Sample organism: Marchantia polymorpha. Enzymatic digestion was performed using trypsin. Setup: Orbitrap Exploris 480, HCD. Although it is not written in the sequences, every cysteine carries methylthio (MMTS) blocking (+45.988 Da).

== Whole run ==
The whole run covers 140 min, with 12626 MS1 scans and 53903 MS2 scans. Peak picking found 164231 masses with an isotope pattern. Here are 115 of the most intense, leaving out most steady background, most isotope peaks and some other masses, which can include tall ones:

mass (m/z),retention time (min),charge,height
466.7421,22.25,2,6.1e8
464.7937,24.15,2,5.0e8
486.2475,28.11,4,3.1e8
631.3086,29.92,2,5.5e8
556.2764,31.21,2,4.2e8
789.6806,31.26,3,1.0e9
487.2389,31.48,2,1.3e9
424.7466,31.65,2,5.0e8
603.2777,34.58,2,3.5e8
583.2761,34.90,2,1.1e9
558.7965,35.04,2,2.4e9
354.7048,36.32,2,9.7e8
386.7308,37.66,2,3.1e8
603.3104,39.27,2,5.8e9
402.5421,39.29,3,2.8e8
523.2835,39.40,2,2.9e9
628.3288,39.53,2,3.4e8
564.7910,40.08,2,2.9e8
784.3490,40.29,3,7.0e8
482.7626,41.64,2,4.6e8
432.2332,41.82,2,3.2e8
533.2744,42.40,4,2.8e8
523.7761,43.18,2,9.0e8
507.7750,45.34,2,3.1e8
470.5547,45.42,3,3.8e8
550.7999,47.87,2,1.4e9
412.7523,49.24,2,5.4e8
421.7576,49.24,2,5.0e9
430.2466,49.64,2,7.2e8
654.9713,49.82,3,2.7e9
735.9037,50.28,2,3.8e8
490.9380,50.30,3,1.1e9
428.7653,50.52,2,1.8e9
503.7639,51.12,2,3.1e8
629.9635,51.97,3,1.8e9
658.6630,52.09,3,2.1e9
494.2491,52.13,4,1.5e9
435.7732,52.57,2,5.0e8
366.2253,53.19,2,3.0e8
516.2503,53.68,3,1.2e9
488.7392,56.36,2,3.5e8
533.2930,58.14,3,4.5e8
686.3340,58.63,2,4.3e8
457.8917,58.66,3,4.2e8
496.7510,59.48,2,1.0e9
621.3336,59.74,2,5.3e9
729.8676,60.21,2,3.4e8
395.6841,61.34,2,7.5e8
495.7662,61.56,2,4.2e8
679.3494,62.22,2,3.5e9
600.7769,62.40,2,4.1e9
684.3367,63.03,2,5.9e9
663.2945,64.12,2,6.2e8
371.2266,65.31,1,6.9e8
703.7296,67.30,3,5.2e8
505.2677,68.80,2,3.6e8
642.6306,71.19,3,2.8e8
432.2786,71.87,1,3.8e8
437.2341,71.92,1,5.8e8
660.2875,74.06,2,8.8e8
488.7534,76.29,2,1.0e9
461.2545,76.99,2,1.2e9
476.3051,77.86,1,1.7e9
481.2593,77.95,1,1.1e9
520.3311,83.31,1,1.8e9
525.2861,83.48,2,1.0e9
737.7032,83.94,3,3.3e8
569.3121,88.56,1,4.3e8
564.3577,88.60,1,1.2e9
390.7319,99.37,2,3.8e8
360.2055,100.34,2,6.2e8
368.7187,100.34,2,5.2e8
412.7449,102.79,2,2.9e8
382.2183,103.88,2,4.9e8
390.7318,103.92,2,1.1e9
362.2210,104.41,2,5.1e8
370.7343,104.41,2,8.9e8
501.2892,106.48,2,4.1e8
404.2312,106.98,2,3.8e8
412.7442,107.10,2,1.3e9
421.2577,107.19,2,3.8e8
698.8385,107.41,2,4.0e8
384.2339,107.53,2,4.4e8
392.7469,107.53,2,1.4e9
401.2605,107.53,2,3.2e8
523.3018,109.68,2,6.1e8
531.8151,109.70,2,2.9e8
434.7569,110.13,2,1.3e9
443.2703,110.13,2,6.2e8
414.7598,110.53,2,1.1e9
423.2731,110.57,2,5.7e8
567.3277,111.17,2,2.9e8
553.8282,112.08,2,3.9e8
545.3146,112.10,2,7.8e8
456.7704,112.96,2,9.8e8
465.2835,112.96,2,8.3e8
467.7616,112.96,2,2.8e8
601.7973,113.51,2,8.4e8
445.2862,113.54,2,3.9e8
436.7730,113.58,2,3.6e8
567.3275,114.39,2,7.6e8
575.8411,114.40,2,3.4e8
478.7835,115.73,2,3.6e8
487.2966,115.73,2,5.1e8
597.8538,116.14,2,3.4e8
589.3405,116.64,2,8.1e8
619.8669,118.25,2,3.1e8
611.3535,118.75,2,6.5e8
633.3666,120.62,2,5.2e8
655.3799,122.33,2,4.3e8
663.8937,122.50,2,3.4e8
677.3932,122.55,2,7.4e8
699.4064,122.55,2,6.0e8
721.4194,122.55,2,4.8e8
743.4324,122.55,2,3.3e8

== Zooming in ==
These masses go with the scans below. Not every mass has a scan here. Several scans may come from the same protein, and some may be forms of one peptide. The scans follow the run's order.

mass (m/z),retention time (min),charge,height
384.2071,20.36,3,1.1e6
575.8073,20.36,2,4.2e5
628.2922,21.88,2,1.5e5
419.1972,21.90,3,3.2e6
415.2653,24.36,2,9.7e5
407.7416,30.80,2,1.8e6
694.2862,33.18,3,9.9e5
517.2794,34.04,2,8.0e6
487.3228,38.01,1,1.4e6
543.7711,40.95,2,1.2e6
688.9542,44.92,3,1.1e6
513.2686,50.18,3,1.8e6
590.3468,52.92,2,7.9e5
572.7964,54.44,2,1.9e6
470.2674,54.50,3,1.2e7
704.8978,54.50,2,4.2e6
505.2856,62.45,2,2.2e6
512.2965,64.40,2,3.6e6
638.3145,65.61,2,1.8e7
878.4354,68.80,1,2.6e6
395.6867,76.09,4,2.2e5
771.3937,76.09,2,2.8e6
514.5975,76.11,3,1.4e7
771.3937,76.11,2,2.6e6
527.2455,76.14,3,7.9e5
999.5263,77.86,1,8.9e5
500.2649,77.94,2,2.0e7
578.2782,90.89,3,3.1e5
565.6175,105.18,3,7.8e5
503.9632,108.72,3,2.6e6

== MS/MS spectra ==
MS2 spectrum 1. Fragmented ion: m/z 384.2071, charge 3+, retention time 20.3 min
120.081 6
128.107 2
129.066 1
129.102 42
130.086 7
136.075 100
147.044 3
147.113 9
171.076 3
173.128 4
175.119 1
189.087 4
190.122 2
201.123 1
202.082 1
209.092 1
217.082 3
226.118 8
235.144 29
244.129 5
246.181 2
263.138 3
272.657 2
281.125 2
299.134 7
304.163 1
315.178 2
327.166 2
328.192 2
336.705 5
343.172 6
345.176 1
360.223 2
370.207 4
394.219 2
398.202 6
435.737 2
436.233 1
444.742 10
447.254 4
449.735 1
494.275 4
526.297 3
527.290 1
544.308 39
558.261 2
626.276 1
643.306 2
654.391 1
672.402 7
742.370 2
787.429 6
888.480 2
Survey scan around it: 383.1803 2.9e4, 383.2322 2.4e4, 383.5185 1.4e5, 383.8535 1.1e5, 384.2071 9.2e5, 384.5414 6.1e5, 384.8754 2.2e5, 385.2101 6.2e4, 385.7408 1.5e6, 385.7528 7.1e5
Peak identities: immonium Y 136.075, y1-18 129.102, y5 544.308, a2 235.144, y8^2 444.742, y1 147.113, internal PSN 299.134, y1-17 130.086, y6 672.402, internal PSNV 398.202, y7 787.429, y6^2 336.705, internal DK 244.129, y4 447.254, internal VT-28 173.128, internal TD-28 189.087, y9^2 494.275, internal TD 217.082, y5-18 526.297, b2 263.138, y2 246.181, y3 360.223, y7^2 394.219, y8 888.480, y5^2 272.657, y8-18^2 435.737, y6-17^2 328.192, internal TDK-18 327.166, internal PSN-18 281.125, internal VT 201.123, internal TDK 345.176, y6-18 654.391, internal SN 202.082, y8-17^2 436.233
Potential peptides:
1) YVTDKPSNVK (prob. 99%)

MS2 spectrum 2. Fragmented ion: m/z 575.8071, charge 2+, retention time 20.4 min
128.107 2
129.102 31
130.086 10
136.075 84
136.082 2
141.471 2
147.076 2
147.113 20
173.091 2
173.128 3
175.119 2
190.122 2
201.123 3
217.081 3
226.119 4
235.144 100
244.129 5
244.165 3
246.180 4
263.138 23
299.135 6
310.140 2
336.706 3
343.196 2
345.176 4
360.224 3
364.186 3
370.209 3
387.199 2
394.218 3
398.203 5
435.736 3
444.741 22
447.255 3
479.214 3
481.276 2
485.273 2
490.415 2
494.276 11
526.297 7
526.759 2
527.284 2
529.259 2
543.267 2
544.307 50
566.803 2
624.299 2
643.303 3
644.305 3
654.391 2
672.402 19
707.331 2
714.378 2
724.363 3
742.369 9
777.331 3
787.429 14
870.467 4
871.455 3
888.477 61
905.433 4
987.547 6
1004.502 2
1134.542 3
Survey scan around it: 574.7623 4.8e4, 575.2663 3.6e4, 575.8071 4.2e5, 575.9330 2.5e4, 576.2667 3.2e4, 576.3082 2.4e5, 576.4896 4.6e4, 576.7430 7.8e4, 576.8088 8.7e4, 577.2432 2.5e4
The same neutral mass as scan 1, at another charge and at about the same time. Shared peaks include scan 1's y5, y6, y6^2, y7, y7^2, y8, y8^2 and y9^2.
Peak identities: a2 235.144, immonium Y 136.075, y8 888.477, y5 544.307, y1-18 129.102, b2 263.138, y8^2 444.741, y1 147.113, y6 672.402, y7 787.429, y9^2 494.276, y1-17 130.086, y5-18 526.297, y9 987.547, internal PSN 299.135, internal PSNV 398.203, internal DK 244.129, y8-18 870.467, y2 246.180, b8 905.433, internal TDK 345.176, y3 360.224, internal VT-28 173.128, internal VT 201.123, b4 479.214, b3 364.186, y6^2 336.706, y8-17 871.455, y7^2 394.218, internal TD 217.081, y8-18^2 435.736, y4 447.255, y9-18^2 485.273, p-18^2 566.803, b9 1004.502, y3-17 343.196, b7-18^2 387.199, y6-18 654.391, y5-17 527.284
Potential peptides:
1) YVTDKPSNVK (prob. 99%)

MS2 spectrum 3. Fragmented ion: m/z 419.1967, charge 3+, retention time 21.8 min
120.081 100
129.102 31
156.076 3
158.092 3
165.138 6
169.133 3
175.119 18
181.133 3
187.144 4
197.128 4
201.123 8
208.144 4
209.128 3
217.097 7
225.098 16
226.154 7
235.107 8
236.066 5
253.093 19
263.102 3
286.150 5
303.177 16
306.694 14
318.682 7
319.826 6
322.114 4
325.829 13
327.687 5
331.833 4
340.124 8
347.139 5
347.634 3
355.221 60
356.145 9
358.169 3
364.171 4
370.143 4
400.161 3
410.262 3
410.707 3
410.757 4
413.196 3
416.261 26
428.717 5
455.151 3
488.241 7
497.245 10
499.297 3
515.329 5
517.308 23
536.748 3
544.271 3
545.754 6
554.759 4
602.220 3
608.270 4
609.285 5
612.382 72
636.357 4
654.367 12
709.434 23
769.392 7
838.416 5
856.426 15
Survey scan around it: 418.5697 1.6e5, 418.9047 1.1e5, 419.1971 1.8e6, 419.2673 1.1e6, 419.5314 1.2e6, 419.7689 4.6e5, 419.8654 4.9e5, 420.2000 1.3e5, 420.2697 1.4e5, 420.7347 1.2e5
Peak identities: immonium F 120.081, y3 416.261, y4 517.308, internal DH 253.093, y1 175.119, internal HS 225.098, y2 303.177, y7 856.426, y5 654.367, y8^2 497.245, internal DHS 340.124, a2 235.107, y6 769.392, y5-18^2 318.682, y8-18^2 488.241, y9-18^2 545.754, y2-17 286.150, y7-18 838.416, y7^2 428.717, y5^2 327.687, y5-18 636.357, y9^2 554.759, b6^2 370.143, internal DHS-18 322.114, y8^3 331.833, b2 263.102, y1-17 158.092, y4-18 499.297, internal DHSD 455.151, p-18^3 413.196, b3 400.161, b5 602.220
Potential peptides:
1) FDHSDHTLQR (prob. 99%)

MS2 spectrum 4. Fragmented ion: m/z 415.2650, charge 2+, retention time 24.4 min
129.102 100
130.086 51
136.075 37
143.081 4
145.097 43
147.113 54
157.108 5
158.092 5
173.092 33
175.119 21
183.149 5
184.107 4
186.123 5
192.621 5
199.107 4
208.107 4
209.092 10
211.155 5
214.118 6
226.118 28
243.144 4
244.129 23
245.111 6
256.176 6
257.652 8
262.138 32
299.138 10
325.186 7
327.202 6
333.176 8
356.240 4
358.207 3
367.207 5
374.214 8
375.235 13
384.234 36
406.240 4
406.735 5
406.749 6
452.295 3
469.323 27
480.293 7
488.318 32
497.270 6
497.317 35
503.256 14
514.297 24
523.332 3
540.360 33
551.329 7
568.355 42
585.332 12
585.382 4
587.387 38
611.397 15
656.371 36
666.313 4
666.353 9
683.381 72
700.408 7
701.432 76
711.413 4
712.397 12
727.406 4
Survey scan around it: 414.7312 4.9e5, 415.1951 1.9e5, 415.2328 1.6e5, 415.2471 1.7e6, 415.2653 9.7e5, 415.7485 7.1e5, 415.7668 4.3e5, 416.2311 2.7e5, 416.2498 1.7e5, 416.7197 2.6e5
Peak identities: y6 701.432, y5 587.387, y4 488.318, b2-17 226.118, y1 175.119, y3 375.235, b3-17 325.186, internal NVL 327.202, p-17^2 406.749, y1-18 157.108, y1-17 158.092, b2 243.144, y3-17 358.207
Potential peptides:
1) KNVLISR (prob. 99%)
Likely co-fragmented peptide: RVQLADK (2+), giving y1 147.113, b2 256.176, y2 262.138, y3 333.176, b3 384.234, b4 497.317, b5 568.355, b6 683.381

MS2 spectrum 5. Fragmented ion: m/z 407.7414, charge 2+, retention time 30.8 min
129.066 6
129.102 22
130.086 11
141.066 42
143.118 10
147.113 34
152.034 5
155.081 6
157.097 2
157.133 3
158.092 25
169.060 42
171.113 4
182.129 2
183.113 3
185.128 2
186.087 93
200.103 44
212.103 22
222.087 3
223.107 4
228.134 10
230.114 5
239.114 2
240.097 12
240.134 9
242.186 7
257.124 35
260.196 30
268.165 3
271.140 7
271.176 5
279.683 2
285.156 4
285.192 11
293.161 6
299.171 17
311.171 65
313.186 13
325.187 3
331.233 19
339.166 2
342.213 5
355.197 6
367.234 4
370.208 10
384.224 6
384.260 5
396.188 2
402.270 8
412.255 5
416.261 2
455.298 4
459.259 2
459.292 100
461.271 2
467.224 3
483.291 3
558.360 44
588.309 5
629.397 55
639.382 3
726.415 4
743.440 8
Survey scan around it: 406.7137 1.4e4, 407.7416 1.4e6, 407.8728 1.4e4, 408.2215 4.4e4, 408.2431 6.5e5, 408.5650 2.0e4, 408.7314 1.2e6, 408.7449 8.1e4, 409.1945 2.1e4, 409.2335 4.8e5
Peak identities: y5 459.292, b2 186.087, y7 629.397, y6 558.360, internal GAA 200.103, b2-17 169.060, b3 257.124, y1 147.113, y2 260.196, a2 158.092, y1-18 129.102, y3 331.233, internal AVGA 299.171, internal GAAL 313.186, b3-17 240.097, y1-17 130.086, internal AV-28 143.118, internal AVG 228.134, y8 743.440, y4 402.270, y2-18 242.186, internal GA 129.066, y4-18 384.260, internal NAV 285.156, y8-17 726.415, internal AV 171.113, internal AL-28 157.133, b6-17 467.224, b4-17 339.166, y6^2 279.683, b3-18 239.114, b5-17 396.188, internal VG 157.097, internal AL 185.128
Potential peptides:
1) ANAVGAALK (prob. 99%)

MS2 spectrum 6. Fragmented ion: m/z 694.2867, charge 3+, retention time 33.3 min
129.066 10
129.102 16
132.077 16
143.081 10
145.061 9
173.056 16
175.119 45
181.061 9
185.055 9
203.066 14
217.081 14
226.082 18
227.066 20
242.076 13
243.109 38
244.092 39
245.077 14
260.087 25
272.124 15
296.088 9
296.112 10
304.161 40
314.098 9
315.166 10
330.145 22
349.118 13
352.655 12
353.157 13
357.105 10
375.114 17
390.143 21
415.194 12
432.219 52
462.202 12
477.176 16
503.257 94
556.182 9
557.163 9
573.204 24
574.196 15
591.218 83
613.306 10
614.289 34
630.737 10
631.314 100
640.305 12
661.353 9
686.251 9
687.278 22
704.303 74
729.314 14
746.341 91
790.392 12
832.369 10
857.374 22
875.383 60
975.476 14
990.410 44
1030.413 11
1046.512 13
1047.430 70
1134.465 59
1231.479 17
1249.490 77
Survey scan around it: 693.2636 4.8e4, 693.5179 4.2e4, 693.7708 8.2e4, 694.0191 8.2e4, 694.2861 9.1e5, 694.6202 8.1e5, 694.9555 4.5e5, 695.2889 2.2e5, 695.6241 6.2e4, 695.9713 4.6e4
Peak identities: y5 631.314, y4 503.257, y6 746.341, b5 591.218, y11 1249.490, b6 704.303, y9 1047.430, y7 875.383, y10 1134.465, y3 432.219, y1 175.119, y8 990.410, y2 304.161, internal QD 244.092, b2 243.109, y5-17 614.289, internal DSG 260.087, b5-18 573.204, y7-18 857.374, b6-17 687.278, b3 390.143, internal DE-18 227.066, b2-17 226.082, y11-18 1231.479, internal DSGD 375.114, b4 477.176, internal GD 173.056, b5-17 574.196, internal DE 245.077, y6-17 729.314, internal DS 203.066, internal DE-28 217.081, internal M(+15.99)SN 349.118, internal DSG-18 242.076, internal M(+15.99)SNL 462.202, y3-17 415.194, b6-64 640.305, y9-17 1030.413, internal SNL 315.166, y5-18 613.306, internal DS-18 185.055, internal SG 145.061
Potential peptides:
1) NQM(+15.99)SNLQDSGDEDQAQER (prob. 99%)

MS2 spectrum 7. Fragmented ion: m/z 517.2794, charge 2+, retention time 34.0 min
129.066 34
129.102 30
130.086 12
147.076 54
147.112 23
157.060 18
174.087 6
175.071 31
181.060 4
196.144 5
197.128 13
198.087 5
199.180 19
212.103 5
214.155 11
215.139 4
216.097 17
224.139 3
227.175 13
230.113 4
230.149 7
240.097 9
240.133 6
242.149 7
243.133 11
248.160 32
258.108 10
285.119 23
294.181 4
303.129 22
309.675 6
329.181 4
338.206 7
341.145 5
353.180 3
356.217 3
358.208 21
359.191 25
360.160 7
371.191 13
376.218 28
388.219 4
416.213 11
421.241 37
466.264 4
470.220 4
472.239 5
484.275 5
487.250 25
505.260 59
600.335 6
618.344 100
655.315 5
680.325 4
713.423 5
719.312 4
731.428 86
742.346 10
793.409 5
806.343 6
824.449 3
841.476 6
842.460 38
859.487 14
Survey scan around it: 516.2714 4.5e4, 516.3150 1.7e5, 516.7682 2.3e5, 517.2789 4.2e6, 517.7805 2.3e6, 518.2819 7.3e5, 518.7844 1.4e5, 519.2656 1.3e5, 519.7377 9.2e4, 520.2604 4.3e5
Peak identities: y5 618.344, y6 731.428, y4 505.260, a2 147.076, y7-17 842.460, y7-18^2 421.241, y2 248.160, b2 175.071, y1-18 129.102, y3 376.218, y3-17 359.191, y4-18 487.250, y1 147.112, b3-18 285.119, b3 303.129, y3-18 358.208, internal LL-28 199.180, b2-18 157.060, internal SQ 216.097, y7 859.487, internal LL 227.175, internal LEQ 371.191, y1-17 130.086, b4 416.213, internal QL-28 214.155, internal LE 243.133, internal EQ 258.108, internal EQ-18 240.097, internal QL 242.149, y2-18 230.149, internal LLE-18 338.206, y7-18 841.476, y5-18 600.335, y5^2 309.675, internal QLLE 484.275, internal SQ-18 198.087, internal QT-18 212.103, y6-18 713.423, internal LEQT 472.239, internal QT 230.113, internal LE-28 215.139, internal SQL 329.181, a4 388.219, internal LLE 356.217, internal LEQ-18 353.180
Potential peptides:
1) SSQLLEQTK (prob. 99%)

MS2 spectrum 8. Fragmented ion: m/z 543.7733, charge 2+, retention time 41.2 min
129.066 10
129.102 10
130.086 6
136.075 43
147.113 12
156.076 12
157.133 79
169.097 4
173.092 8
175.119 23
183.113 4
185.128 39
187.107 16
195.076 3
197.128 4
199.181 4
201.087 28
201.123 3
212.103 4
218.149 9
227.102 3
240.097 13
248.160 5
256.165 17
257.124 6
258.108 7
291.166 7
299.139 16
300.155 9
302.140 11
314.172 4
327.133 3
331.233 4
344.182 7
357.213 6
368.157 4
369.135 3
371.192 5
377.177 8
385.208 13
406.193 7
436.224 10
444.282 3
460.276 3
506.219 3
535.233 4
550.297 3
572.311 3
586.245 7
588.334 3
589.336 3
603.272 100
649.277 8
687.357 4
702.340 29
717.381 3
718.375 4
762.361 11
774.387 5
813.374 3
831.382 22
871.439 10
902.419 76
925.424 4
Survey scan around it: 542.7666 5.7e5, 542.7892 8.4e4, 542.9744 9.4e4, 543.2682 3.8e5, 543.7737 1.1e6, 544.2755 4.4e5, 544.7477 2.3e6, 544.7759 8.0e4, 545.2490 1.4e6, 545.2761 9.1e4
Peak identities: y5 603.272, a2 157.133, y8 902.419, b2 185.128, y6 702.340, internal AE 201.087, y1 175.119, y7 831.382, b3 256.165, b4 385.208, y5^2 302.140, internal AEV 300.155, y3 377.177, internal AE-28 173.092, y5-17 586.245, a4 357.213, internal VP 197.128, internal IAE 314.172, internal PE 227.102, y7-18 813.374, y4 506.219
Potential peptides:
1) AIAEVPESDR (prob. 99%)

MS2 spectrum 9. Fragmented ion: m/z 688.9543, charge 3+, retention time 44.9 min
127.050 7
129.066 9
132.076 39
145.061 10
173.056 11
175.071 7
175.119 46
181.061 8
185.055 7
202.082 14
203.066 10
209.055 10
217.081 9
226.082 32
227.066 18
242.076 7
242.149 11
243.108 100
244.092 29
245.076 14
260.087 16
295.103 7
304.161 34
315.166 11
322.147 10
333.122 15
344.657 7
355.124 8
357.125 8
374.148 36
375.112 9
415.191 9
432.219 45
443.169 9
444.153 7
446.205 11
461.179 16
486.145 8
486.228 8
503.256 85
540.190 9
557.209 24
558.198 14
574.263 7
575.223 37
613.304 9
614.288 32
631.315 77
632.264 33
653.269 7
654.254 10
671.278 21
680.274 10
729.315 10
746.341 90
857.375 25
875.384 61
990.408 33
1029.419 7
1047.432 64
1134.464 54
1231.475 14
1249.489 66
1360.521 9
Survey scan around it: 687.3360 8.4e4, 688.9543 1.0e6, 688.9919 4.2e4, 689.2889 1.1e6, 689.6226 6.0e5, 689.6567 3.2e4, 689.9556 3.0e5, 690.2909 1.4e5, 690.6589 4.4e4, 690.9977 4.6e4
Compared with scan 6, the neutral mass is about 16.00 Da lighter. The peaks in common include that scan's y4, y5, y6, y7, y8, y9, y10 and y11. Shifted by that mass: that scan's b3 to 374.148, b4 to 461.179, b5 to 575.223.
Peak identities: b2 243.108, y6 746.341, y4 503.256, y5 631.315, y11 1249.489, y9 1047.432, y7 875.384, y10 1134.464, y1 175.119, y3 432.219, b5 575.223, b3 374.148, y2 304.161, y8 990.408, y5-17 614.288, b2-17 226.082, internal QD 244.092, y7-18 857.375, b5-18 557.209, b6-17 671.278, internal DE-18 227.066, internal DSG 260.087, b4 461.179, internal MSN 333.122, internal DE 245.076, y11-18 1231.475, b5-17 558.198, internal SN 202.082, internal GD 173.056, internal LQ 242.149, internal MSNL 446.205, internal SNL 315.166, internal DS 203.066, y6-17 729.315, y12-18^2 680.274, internal SG 145.061, b4-18 443.169, internal DE-28 217.081, y12-17 1360.521, y5-18 613.304, y3-17 415.191, internal DSGD 375.112, y4-17 486.228, b3-17 357.125, b4-17 444.153, y9-18 1029.419, internal DS-28 175.071, internal SG-18 127.050, internal DS-18 185.055, internal DSG-18 242.076
Potential peptides:
1) NQMSNLQDSGDEDQAQER (prob. 99%)

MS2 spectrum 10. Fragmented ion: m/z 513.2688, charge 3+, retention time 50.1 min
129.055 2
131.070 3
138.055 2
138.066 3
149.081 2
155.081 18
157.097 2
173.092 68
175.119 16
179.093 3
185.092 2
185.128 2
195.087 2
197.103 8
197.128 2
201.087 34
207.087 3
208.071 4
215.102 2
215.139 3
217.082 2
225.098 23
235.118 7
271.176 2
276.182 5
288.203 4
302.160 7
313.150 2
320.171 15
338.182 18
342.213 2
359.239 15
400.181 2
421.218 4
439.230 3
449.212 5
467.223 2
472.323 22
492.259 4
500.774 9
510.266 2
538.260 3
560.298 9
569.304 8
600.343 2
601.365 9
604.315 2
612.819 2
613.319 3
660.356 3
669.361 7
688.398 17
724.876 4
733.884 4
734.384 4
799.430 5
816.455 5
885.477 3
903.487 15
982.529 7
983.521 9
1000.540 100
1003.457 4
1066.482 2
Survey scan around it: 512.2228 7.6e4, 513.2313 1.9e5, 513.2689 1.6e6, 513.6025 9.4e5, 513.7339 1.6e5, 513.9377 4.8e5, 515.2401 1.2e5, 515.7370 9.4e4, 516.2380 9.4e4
Peak identities: y9 1000.540, a2 173.092, b2 201.087, internal SH 225.098, y4 472.323, internal LSH 338.182, y6 688.398, y1 175.119, internal LSH-18 320.171, y8 903.487, y3 359.239, y10-18^2 560.298, y9^2 500.774, y9-17 983.521, y5 601.365, y10^2 569.304, internal SH-28 197.103, y12^2 669.361, internal HP 235.118, y9-18 982.529, y7-17 799.430, y7 816.455, y13^2+i 734.384, y13^2 733.884, y13-18^2 724.876, y2 288.203, y9-17^2 492.259, internal SH-18 207.087, b5 538.260, y8-18 885.477, y11^2+i 613.319, y12-18^2 660.356, y11^2 612.819, y2-17 271.176, internal SE 217.082, internal PSQ 313.150, internal PS-28 157.097, a5 510.266, internal PSQS 400.181, internal ELSH 467.223, y3-17 342.213, internal PS 185.092, b10 1066.482, internal LA 185.128
Potential peptides:
1) AELSHPSQSELALR (prob. 99%)

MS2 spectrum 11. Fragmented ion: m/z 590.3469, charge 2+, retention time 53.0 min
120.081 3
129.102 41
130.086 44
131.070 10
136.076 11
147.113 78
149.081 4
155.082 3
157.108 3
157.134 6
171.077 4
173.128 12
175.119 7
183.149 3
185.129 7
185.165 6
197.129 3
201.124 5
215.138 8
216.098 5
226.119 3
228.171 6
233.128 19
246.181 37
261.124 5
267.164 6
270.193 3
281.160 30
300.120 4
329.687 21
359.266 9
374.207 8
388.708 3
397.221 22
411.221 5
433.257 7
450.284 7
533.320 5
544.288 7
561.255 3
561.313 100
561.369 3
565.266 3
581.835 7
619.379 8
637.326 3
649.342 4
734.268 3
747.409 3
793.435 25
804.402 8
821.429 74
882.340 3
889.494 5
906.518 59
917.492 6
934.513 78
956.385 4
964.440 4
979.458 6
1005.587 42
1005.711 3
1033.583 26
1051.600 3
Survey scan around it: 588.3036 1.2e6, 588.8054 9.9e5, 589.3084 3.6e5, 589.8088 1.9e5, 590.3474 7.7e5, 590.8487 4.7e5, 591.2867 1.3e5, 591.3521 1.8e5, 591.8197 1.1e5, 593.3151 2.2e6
Peak identities: b4 561.313, b7 934.513, y1 147.113, b6 821.429, a7 906.518, y1-17 130.086, a8 1005.587, y1-18 129.102, y2 246.181, b4^2 281.160, b8 1033.583, a6 793.435, b5^2 329.687, internal PY-28 233.128, immonium Y 136.076, y3 359.266, y5 619.379, internal PYL 374.207, b6-17 804.402, p-17^2 581.835, b4-17 544.288, b3 433.257, y2-18 228.171, b7-17 917.492, b6^2 411.221, internal PY 261.124, a4 533.320, internal QP 226.119, b2 270.193
Potential peptides:
1) RLYQPYLVK (prob. 99%)

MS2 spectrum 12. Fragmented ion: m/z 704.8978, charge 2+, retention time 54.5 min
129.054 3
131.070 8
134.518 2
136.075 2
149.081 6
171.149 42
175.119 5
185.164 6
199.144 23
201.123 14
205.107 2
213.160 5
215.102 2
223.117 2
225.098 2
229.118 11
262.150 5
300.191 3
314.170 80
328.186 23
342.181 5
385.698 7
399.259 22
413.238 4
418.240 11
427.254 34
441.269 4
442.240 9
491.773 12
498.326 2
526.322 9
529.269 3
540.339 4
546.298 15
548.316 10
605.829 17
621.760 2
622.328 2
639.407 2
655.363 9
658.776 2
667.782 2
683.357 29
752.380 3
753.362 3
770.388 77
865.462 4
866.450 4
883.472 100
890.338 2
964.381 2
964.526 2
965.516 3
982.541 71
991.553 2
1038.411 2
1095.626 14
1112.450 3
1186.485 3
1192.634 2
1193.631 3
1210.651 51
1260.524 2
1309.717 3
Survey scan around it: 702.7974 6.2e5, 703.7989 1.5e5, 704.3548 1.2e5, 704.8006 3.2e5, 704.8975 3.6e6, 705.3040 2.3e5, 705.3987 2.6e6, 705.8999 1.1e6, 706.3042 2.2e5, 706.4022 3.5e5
Peak identities: y8 883.472, b3 314.170, y7 770.388, y9 982.541, y11 1210.651, a2 171.149, b4 427.254, y6 683.357, b2 199.144, internal VDI 328.186, a4 399.259, y11^2 605.829, y5 546.298, internal LS 201.123, y10 1095.626, y9^2 491.773, y4 418.240, internal DI 229.118, y10^2 548.316, b5 526.322, y8^2 442.240, y12^2 655.363, y7^2 385.698, internal IV-28 185.164, y1 175.119, y2 262.150, internal IV 213.160, y6^2 342.181, y8-17 866.450, internal DIVL 441.269, y8-18 865.462, y11-17 1193.631, y9-17 965.516, y7-17 753.362, internal VLS 300.191, y12 1309.717, y7-18 752.380, y5-17 529.269, a5 498.326, y9-18 964.526, b6 639.407, internal VD 215.102, y11-18 1192.634, b9 991.553, internal SH 225.098
Potential peptides:
1) VVDIVLSHQGVSR (prob. 99%)

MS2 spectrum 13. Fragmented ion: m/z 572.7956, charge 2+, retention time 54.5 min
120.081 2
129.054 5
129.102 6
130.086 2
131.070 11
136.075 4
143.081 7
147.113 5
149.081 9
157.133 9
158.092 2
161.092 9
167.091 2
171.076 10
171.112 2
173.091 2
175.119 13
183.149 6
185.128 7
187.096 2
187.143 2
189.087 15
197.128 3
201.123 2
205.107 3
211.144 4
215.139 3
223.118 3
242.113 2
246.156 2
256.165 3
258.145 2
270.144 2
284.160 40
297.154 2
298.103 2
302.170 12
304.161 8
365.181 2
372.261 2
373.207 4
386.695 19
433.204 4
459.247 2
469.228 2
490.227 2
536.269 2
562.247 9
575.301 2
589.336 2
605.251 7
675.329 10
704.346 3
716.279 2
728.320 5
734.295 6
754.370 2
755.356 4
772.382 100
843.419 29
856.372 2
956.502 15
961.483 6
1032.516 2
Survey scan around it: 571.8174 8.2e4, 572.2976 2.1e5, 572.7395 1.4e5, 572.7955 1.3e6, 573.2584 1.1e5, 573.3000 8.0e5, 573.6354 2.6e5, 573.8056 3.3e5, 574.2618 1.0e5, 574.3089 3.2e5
Peak identities: y6 772.382, b3-18 284.160, y7 843.419, y6^2 386.695, b2 189.087, y8 956.502, y1 175.119, b3 302.170, b2-18 171.076, y5 675.329, a2 161.092, internal LA-28 157.133, y4 562.247, y2 304.161, internal LA 185.128, internal PL-28 183.149, y6-17 755.356, y3 433.204, b4 373.207, internal PL 211.144, internal TL 215.139, internal TL-18 197.128, y1-17 158.092, y6-18 754.370, internal TL-28 187.143, internal PLEE 469.228
Potential peptides:
1) STLAPLEEER (prob. 99%)

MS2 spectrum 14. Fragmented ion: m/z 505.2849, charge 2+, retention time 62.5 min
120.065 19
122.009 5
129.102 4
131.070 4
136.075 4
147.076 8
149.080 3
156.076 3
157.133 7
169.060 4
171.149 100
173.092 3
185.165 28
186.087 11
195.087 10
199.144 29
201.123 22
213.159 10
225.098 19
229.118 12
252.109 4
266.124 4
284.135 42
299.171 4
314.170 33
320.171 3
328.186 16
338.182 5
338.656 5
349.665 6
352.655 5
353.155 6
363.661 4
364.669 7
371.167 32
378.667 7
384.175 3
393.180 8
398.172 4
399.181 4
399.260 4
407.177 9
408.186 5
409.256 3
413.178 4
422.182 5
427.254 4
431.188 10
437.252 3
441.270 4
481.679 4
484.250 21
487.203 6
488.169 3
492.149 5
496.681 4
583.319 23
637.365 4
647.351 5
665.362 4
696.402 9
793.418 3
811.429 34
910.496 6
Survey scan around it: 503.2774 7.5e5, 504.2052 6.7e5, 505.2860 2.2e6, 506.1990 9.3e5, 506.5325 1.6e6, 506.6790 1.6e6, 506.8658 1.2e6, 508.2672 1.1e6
Relative to scan 12, this peptide measures about 399.23 Da lighter. The peaks in common include scan 12's b2, b3 and b4. Shifted by that mass: that scan's y5 to 147.076 (y1 here), y6 to 284.135 (y2 here), y7 to 371.167 (y3 here), y8 to 484.250 (y4 here), y9 to 583.319 (y5 here).
Peak identities: a2 171.149, y2 284.135, y7 811.429, b3 314.170, y3 371.167, b2 199.144, internal IV-28 185.165, y5 583.319, internal LS 201.123, y4 484.250, internal SH 225.098, internal VDI 328.186, internal DI 229.118, internal IV 213.159, y6 696.402, y1 147.076, y8 910.496, y3-18 353.155, internal LSH 338.182, b4 427.254, y2-18 266.124, a4 399.260, internal DIVL 441.270, y7-18 793.418, internal LSH-18 320.171, internal VLSH 437.252
Potential peptides:
1) VVDIVLSHQ (prob. 99%)

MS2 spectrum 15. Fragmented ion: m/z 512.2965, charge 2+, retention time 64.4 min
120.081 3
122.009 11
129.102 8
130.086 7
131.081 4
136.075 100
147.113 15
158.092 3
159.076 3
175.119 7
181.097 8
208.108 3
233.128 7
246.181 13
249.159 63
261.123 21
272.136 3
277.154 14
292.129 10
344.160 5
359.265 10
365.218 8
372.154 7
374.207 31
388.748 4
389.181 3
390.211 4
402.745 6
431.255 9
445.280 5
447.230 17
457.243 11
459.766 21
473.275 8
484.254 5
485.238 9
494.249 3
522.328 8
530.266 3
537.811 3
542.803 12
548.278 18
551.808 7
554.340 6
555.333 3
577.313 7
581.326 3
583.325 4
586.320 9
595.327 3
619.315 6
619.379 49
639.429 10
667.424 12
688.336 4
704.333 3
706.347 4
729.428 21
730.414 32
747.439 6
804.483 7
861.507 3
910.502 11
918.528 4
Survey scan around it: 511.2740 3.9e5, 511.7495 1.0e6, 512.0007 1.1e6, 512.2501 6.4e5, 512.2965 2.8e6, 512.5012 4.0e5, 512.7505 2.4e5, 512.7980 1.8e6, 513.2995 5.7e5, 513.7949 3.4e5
Relative to scan 11, this peptide measures about 156.10 Da lighter. Recurring here: that scan's y1, y2, y3 and y5. Shifted by that mass: that scan's b3 to 277.154 (b2 here).
Peak identities: immonium Y 136.075, a2 249.159, y5 619.379, y6-17 730.414, internal PYL 374.207, internal PY 261.123, y1 147.113, b2 277.154, y2 246.181, y7 910.502, y3 359.265, internal YQ 292.129, b4-17 485.238, y1-18 129.102, internal PYLV 473.275, y4 522.328, internal PY-28 233.128, y1-17 130.086, y6 747.439, b4-18 484.254, internal YQP 389.181
Potential peptides:
1) LYQPYLVK (prob. 99%)
Likely co-fragmented peptide: RVLGQLHGGPSSCSATGTNR (4+), giving y1 175.119, y3 390.211, y4 447.230, y5 548.278, b5 554.340, y6 619.315, b6 667.424, y7 706.347, b7 804.483, b8 861.507, b9 918.528

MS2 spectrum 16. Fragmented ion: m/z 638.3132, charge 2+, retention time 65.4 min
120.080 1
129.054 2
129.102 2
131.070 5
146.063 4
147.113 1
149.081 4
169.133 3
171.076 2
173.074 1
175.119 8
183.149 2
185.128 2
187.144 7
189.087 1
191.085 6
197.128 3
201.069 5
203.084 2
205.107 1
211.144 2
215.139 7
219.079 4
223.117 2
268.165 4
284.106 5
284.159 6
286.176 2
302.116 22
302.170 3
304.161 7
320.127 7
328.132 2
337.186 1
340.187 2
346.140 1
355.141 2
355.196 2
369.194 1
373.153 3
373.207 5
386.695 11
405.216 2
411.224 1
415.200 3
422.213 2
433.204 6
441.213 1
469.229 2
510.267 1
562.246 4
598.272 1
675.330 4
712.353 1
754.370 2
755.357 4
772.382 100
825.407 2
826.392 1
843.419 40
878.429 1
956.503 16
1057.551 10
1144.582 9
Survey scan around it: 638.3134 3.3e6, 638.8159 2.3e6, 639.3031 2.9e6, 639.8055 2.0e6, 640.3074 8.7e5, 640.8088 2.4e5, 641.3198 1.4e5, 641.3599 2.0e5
Against scan 13, this peptide measures about 131.04 Da heavier. Recurring here: that scan's y1, y2, y4, y5, y6, y6^2 and y8. Shifted by that mass: that scan's b2 to 320.127 (b3 here).
Peak identities: y6 772.382, b8 843.419, b3-18 302.116, y8 956.503, y6^2 386.695, y9 1057.551, y10 1144.582, y1 175.119, internal TL 215.139, b3 320.127, y2 304.161, internal TL-28 187.144, a2 191.085, internal STL-18 284.159, internal STLA 373.207, b2-18 201.069, y4 562.246, b2 219.079, y5 675.330, internal TLA-18 268.165, y6-17 755.357, b4-18 415.200, internal STL 302.170, internal TL-18 197.128, internal ST-18 171.076, y7^2 422.213, internal PL 211.144, internal PL-28 183.149, y6-18 754.370, internal TLA 286.176, internal PLEE 469.229, internal PLE 340.187, internal LA 185.128, y7-17 826.392, internal ST 189.087, internal APLE 411.224, internal PLEEE 598.272
Potential peptides:
1) MSTLAPLEEER (prob. 99%)

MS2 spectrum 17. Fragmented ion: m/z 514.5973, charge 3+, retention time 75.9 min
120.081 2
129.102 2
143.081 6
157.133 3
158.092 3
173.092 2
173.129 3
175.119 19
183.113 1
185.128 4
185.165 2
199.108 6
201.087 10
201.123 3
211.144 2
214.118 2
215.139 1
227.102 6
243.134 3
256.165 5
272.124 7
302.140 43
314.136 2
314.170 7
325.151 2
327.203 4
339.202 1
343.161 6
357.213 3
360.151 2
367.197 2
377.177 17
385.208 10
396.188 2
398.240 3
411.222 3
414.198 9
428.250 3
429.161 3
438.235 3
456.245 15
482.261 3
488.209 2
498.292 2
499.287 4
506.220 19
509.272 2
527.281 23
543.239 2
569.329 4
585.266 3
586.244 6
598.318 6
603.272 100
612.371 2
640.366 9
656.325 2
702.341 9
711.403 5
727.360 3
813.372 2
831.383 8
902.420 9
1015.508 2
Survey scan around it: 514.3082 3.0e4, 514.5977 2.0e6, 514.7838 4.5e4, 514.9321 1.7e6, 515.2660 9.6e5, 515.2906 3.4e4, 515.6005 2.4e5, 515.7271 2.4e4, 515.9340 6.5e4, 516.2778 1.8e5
Relative to scan 8, this peptide measures about 455.24 Da heavier. The peaks in common include scan 8's y1, y3, y4, y5, y5^2, y6, y7 and y8. Shifted by that mass: scan 8's b2 to 640.366 (b7 here), b3 to 711.403 (b8 here).
Peak identities: y5 603.272, y5^2 302.140, b6 527.281, y4 506.220, y1 175.119, y3 377.177, b5 456.245, internal EA 201.087, b4 385.208, y6 702.341, y8 902.420, b7 640.366, y7 831.383, internal EAA 272.124, internal AIE 314.170, y6-17^2 343.161, y5-17 586.244, internal PE 227.102, internal PE-28 199.108, b2 143.081, b3 256.165, b8 711.403, a6 499.287, internal AAIA 327.203, internal AI 185.128, internal AI-28 157.133, a5 428.250, internal IE 243.134, y1-17 158.092, y14-17^2 727.360, internal PESD 429.161, y5-18 585.266, a4 357.213, b5-18 438.235, internal EA-28 173.092, b6-18 509.272, b4-18 367.197, y4-18 488.209, a7 612.371, y9 1015.508, y3-17 360.151, y7-18 813.372, internal PES 314.136, internal IE-28 215.139
Potential peptides:
1) AAIEAAIAEVPESDR (prob. 99%)

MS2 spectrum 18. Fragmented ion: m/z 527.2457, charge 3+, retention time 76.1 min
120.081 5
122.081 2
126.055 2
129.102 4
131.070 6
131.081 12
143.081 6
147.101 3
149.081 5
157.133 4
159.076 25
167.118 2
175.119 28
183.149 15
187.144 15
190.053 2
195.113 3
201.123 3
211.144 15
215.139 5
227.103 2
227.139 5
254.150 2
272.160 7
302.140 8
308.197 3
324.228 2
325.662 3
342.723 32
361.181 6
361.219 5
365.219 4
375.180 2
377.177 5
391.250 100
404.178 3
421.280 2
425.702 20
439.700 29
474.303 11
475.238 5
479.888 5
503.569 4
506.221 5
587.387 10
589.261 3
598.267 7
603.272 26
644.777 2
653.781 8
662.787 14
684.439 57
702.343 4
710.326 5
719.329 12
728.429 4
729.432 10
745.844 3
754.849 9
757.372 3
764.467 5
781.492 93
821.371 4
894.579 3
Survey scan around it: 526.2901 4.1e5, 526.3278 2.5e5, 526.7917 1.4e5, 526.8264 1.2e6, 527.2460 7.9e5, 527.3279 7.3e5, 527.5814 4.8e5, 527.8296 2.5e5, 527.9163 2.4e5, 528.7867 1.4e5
Against scan 17, this peptide measures about 37.95 Da heavier. The peaks in common include that scan's b2, y1, y3, y4, y5, y5^2 and y6.
Peak identities: y1 175.119, y5 603.272, y12^2 662.787, y13^2 719.329, y14^2 754.849, y12-18^2 653.781, y5^2 302.140, y11^2 598.267, b2 143.081, y3 377.177, y13-18^2 710.326, y13^3 479.888, y4 506.221, y6 702.343, y14^3 503.569, y11-18^2 589.261, y14-18^2 745.844
Potential peptides:
1) AAIEAAIAEVPESDR and a calcium ion in place of two protons (+37.947 Da), position not fixed by the fragments (prob. 90%)

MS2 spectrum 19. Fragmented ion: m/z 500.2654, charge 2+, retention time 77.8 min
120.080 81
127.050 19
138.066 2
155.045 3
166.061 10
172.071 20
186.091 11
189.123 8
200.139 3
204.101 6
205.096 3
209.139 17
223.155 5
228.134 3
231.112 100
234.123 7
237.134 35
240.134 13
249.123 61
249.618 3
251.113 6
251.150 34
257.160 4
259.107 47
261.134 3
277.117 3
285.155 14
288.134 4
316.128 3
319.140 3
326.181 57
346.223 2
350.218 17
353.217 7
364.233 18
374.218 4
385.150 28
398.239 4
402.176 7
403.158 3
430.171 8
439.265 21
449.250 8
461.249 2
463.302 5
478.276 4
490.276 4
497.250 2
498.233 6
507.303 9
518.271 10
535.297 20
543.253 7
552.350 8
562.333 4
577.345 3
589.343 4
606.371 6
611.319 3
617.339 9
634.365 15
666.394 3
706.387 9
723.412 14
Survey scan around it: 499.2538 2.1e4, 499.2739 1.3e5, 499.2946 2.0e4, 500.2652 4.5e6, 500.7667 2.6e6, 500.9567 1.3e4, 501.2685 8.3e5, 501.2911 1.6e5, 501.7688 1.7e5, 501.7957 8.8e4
Peak identities: immonium F 120.080, a2 249.123, y3 326.181, b2-18 259.107, y4 439.265, internal IIH 364.233, internal IHV 350.218, y7 723.412, internal GNI 285.155, y7-17 706.387, b4-18 430.171, y2 189.123, y5 552.350, b5-18 543.253, internal IIHV 463.302, internal NIIH 478.276, internal GNII 398.239, b3-18 316.128, y6 666.394, b2 277.117, internal FGN 319.140
Potential peptides:
1) EFGNIIHVA (prob. 99%)

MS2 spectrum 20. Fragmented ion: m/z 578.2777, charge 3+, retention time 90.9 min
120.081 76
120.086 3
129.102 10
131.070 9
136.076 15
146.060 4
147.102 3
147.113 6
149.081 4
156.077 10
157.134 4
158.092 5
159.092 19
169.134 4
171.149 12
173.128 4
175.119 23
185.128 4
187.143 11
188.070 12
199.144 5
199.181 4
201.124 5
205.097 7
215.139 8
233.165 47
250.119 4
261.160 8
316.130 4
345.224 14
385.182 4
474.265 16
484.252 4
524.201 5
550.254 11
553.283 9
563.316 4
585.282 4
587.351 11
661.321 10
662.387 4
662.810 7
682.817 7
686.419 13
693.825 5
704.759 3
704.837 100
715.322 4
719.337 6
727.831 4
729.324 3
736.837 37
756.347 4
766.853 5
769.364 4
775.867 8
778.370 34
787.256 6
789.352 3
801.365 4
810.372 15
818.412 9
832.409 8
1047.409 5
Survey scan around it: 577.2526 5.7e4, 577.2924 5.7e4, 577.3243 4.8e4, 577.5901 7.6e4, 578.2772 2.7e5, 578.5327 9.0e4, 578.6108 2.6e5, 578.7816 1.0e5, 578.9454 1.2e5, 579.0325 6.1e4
Peak identities: y13-64^2 704.837, immonium F 120.081, a2 233.165, y13^2 736.837, y14-64^2 778.370, y1 175.119, y4 474.265, y14^2 810.372, y3 345.224, y6 686.419, y5 587.351, y10-64^2 553.283, b2 261.160, y1-17 158.092, b9 1047.409, y14-18^2 801.365, y13-18^2 727.831, y10^2 585.282
Potential peptides:
1) LFSTDM(+15.99)QADVIEGLR and a sodium ion in place of a proton (+21.982 Da), position not fixed by the fragments (prob. 90%)

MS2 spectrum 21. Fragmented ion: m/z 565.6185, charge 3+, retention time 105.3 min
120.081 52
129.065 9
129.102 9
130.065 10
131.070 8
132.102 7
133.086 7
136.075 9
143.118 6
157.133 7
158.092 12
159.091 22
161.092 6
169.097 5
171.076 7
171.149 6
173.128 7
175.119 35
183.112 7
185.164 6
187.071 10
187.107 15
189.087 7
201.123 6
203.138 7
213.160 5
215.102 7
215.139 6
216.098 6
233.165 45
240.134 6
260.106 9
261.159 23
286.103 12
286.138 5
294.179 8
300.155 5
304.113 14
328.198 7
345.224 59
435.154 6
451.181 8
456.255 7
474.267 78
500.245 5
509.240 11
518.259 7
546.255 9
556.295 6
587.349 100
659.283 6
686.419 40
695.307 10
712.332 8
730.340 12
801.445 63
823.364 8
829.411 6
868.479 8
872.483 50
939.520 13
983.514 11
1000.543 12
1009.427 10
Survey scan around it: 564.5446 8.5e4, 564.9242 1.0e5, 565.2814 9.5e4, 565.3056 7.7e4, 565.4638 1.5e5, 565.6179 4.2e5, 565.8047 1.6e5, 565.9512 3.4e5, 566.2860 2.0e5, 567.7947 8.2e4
Against scan 20, this peptide measures about 37.98 Da lighter. Shared peaks include scan 20's b2, y1, y3, y4, y5 and y6. Shifted by that mass: that scan's b9 to 1009.427.
Peak identities: y5 587.349, y4 474.267, y7 801.445, y3 345.224, immonium F 120.081, y8 872.483, a2 233.165, y6 686.419, y1 175.119, b2 261.159, internal DV-28 187.107, internal STD 304.113, y1-17 158.092, internal STD-18 286.103, y9 1000.543, y9-17 983.514, b9 1009.427, b6 695.307, internal AD 187.071, b5-18 546.255, internal MQ 260.106, b7 823.364, internal FSTD 451.181, y5^2 294.179, internal ST-18 171.076, y4-18 456.255, internal ST 189.087, y3-17 328.198, internal DV 215.102, internal ST-28 161.092, internal VI-28 185.164, internal STDM 435.154, internal IEG 300.155, internal ADV 286.138, internal VI 213.160
Potential peptides:
1) LFSTDMQADVIEGLR (prob. 99%)

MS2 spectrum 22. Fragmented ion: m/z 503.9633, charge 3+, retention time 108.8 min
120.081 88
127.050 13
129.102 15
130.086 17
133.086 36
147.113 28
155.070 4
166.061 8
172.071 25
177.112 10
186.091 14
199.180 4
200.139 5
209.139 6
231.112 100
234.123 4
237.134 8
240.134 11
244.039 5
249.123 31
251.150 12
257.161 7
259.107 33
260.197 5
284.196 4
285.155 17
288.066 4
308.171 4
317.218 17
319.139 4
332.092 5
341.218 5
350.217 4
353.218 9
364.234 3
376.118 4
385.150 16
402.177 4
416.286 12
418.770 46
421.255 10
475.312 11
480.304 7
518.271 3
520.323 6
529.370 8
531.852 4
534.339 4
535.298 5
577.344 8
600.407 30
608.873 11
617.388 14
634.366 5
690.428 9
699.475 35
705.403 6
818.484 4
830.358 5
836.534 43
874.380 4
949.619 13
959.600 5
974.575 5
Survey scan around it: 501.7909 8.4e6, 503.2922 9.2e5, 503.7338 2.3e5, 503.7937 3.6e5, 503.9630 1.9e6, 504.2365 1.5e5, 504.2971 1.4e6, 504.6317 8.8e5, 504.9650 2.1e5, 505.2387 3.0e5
Relative to scan 19, the neutral mass is about 510.35 Da heavier. Moved by the same mass: scan 19's y2 to 699.475 (y7 here), y3 to 836.534 (y8 here), y4 to 949.619 (y9 here).
Peak identities: immonium F 120.081, y8^2 418.770, y8 836.534, y7 699.475, b2-18 259.107, a2 249.123, y6 600.407, y1 147.113, internal GN 172.071, internal GNI 285.155, y3 317.218, y1-17 130.086, y1-18 129.102, y12^2 617.388, y9 949.619, y4 416.286, internal IH 251.150, y12-17^2 608.873, y9^2 475.312, internal IHVA 421.255, internal HV 237.134, y5 529.370, internal HV-28 209.139, y2 260.197, internal NII 341.218, internal HVA 308.171, internal FGN 319.139, y10^2 531.852, internal IHV 350.217, internal VAL 284.196, internal IIH 364.234
Potential peptides:
1) EFGNIIHVALVGIK (prob. 99%)

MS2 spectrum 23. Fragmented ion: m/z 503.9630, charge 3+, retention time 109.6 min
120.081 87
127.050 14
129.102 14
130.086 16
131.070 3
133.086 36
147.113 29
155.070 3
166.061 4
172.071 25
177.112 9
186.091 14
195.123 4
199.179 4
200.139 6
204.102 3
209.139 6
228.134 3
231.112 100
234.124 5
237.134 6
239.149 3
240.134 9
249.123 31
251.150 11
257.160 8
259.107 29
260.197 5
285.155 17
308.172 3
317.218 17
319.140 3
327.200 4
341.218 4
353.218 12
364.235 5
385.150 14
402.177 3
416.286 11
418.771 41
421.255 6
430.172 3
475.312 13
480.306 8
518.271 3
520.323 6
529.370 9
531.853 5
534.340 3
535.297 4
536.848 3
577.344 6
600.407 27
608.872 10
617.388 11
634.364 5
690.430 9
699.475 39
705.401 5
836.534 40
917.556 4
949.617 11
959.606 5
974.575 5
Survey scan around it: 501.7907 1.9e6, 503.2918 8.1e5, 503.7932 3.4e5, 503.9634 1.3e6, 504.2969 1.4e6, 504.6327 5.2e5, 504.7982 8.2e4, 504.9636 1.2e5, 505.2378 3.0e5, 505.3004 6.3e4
The same precursor as scan 22. The peaks in common include that scan's y6, y7, y8, y8^2, y9, y9^2, y10^2 and y12^2.
Peak identities: immonium F 120.081, y8^2 418.771, y8 836.534, y7 699.475, a2 249.123, y1 147.113, b2-18 259.107, y6 600.407, internal GN 172.071, internal GNI 285.155, y3 317.218, y1-17 130.086, y1-18 129.102, y9^2 475.312, y12^2 617.388, internal IH 251.150, y9 949.617, y4 416.286, y12-17^2 608.872, y5 529.370, internal IHVA 421.255, internal NI-28 200.139, internal HV 237.134, internal HV-28 209.139, y10^2 531.853, internal IIH 364.235, y2 260.197, internal NII 341.218, internal FGN 319.140, internal NI 228.134, b4-18 430.172, internal HVA 308.172
Potential peptides:
1) EFGNIIHVALVGIK (prob. 99%)

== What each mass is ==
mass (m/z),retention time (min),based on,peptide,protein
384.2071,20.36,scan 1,YVTDKPSNVK,Uncharacterized protein (A0A176WL04)
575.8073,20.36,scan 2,YVTDKPSNVK,Uncharacterized protein (A0A176WL04)
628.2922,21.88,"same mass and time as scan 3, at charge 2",FDHSDHTLQR,Uncharacterized protein (A0A176WL04)
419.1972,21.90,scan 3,FDHSDHTLQR,Uncharacterized protein (A0A176WL04)
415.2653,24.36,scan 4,KNVLISR,Uncharacterized protein (A0A176WL04)
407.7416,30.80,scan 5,ANAVGAALK,Uncharacterized protein (A0A176WL04)
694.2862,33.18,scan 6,NQM(+15.99)SNLQDSGDEDQAQER,Uncharacterized protein (A0A176WL04)
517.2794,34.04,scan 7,SSQLLEQTK,Uncharacterized protein (A0A176WL04)
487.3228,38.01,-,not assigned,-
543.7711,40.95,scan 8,AIAEVPESDR,Uncharacterized protein (A0A176WL04)
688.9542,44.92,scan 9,NQMSNLQDSGDEDQAQER,Uncharacterized protein (A0A176WL04)
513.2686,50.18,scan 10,AELSHPSQSELALR,Uncharacterized protein (A0A176WL04)
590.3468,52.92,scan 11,RLYQPYLVK,Uncharacterized protein (A0A176WL04)
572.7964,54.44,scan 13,STLAPLEEER,Uncharacterized protein (A0A176WL04)
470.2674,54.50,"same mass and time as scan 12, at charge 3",VVDIVLSHQGVSR,Uncharacterized protein (A0A176WL04)
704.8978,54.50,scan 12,VVDIVLSHQGVSR,Uncharacterized protein (A0A176WL04)
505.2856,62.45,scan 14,VVDIVLSHQ,Uncharacterized protein (A0A176WL04)
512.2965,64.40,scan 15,LYQPYLVK,Uncharacterized protein (A0A176WL04)
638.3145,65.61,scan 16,MSTLAPLEEER,Uncharacterized protein (A0A176WL04)
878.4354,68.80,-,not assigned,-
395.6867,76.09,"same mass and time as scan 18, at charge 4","AAIEAAIAEVPESDR plus a calcium ion in place of two protons (+37.947 Da), site not determined",Uncharacterized protein (A0A176WL04)
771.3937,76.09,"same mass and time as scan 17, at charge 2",AAIEAAIAEVPESDR,Uncharacterized protein (A0A176WL04)
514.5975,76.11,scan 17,AAIEAAIAEVPESDR,Uncharacterized protein (A0A176WL04)
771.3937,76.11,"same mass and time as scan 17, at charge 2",AAIEAAIAEVPESDR,Uncharacterized protein (A0A176WL04)
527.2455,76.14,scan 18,AAIEAAIAEVPESDR with a calcium ion in place of two protons (+37.947 Da) (unlocalised),Uncharacterized protein (A0A176WL04)
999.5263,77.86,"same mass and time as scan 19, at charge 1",EFGNIIHVA,Uncharacterized protein (A0A176WL04)
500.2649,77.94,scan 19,EFGNIIHVA,Uncharacterized protein (A0A176WL04)
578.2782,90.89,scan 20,LFSTDM(+15.99)QADVIEGLR with a sodium ion in place of a proton (+21.982 Da) (unlocalised),Uncharacterized protein (A0A176WL04)
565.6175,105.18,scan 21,LFSTDMQADVIEGLR,Uncharacterized protein (A0A176WL04)
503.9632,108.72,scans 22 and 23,EFGNIIHVALVGIK,Uncharacterized protein (A0A176WL04)

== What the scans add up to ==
- Scans 1, 2, 3, 4, 5, 6, 7, 8, 9, 10, 11, 12, 13, 14, 15, 16, 17, 18, 19, 20, 21, 22 and 23: 18 peptides of Uncharacterized protein (AXG93_399s1250, A0A176WL04). These scans cover residues 859-873, 915-929, 939-958, 979-1001, 1059-1068, 1077-1085, 1115-1125, 1144-1152, 1168-1199 and 1292-1301 of its 2243 residues.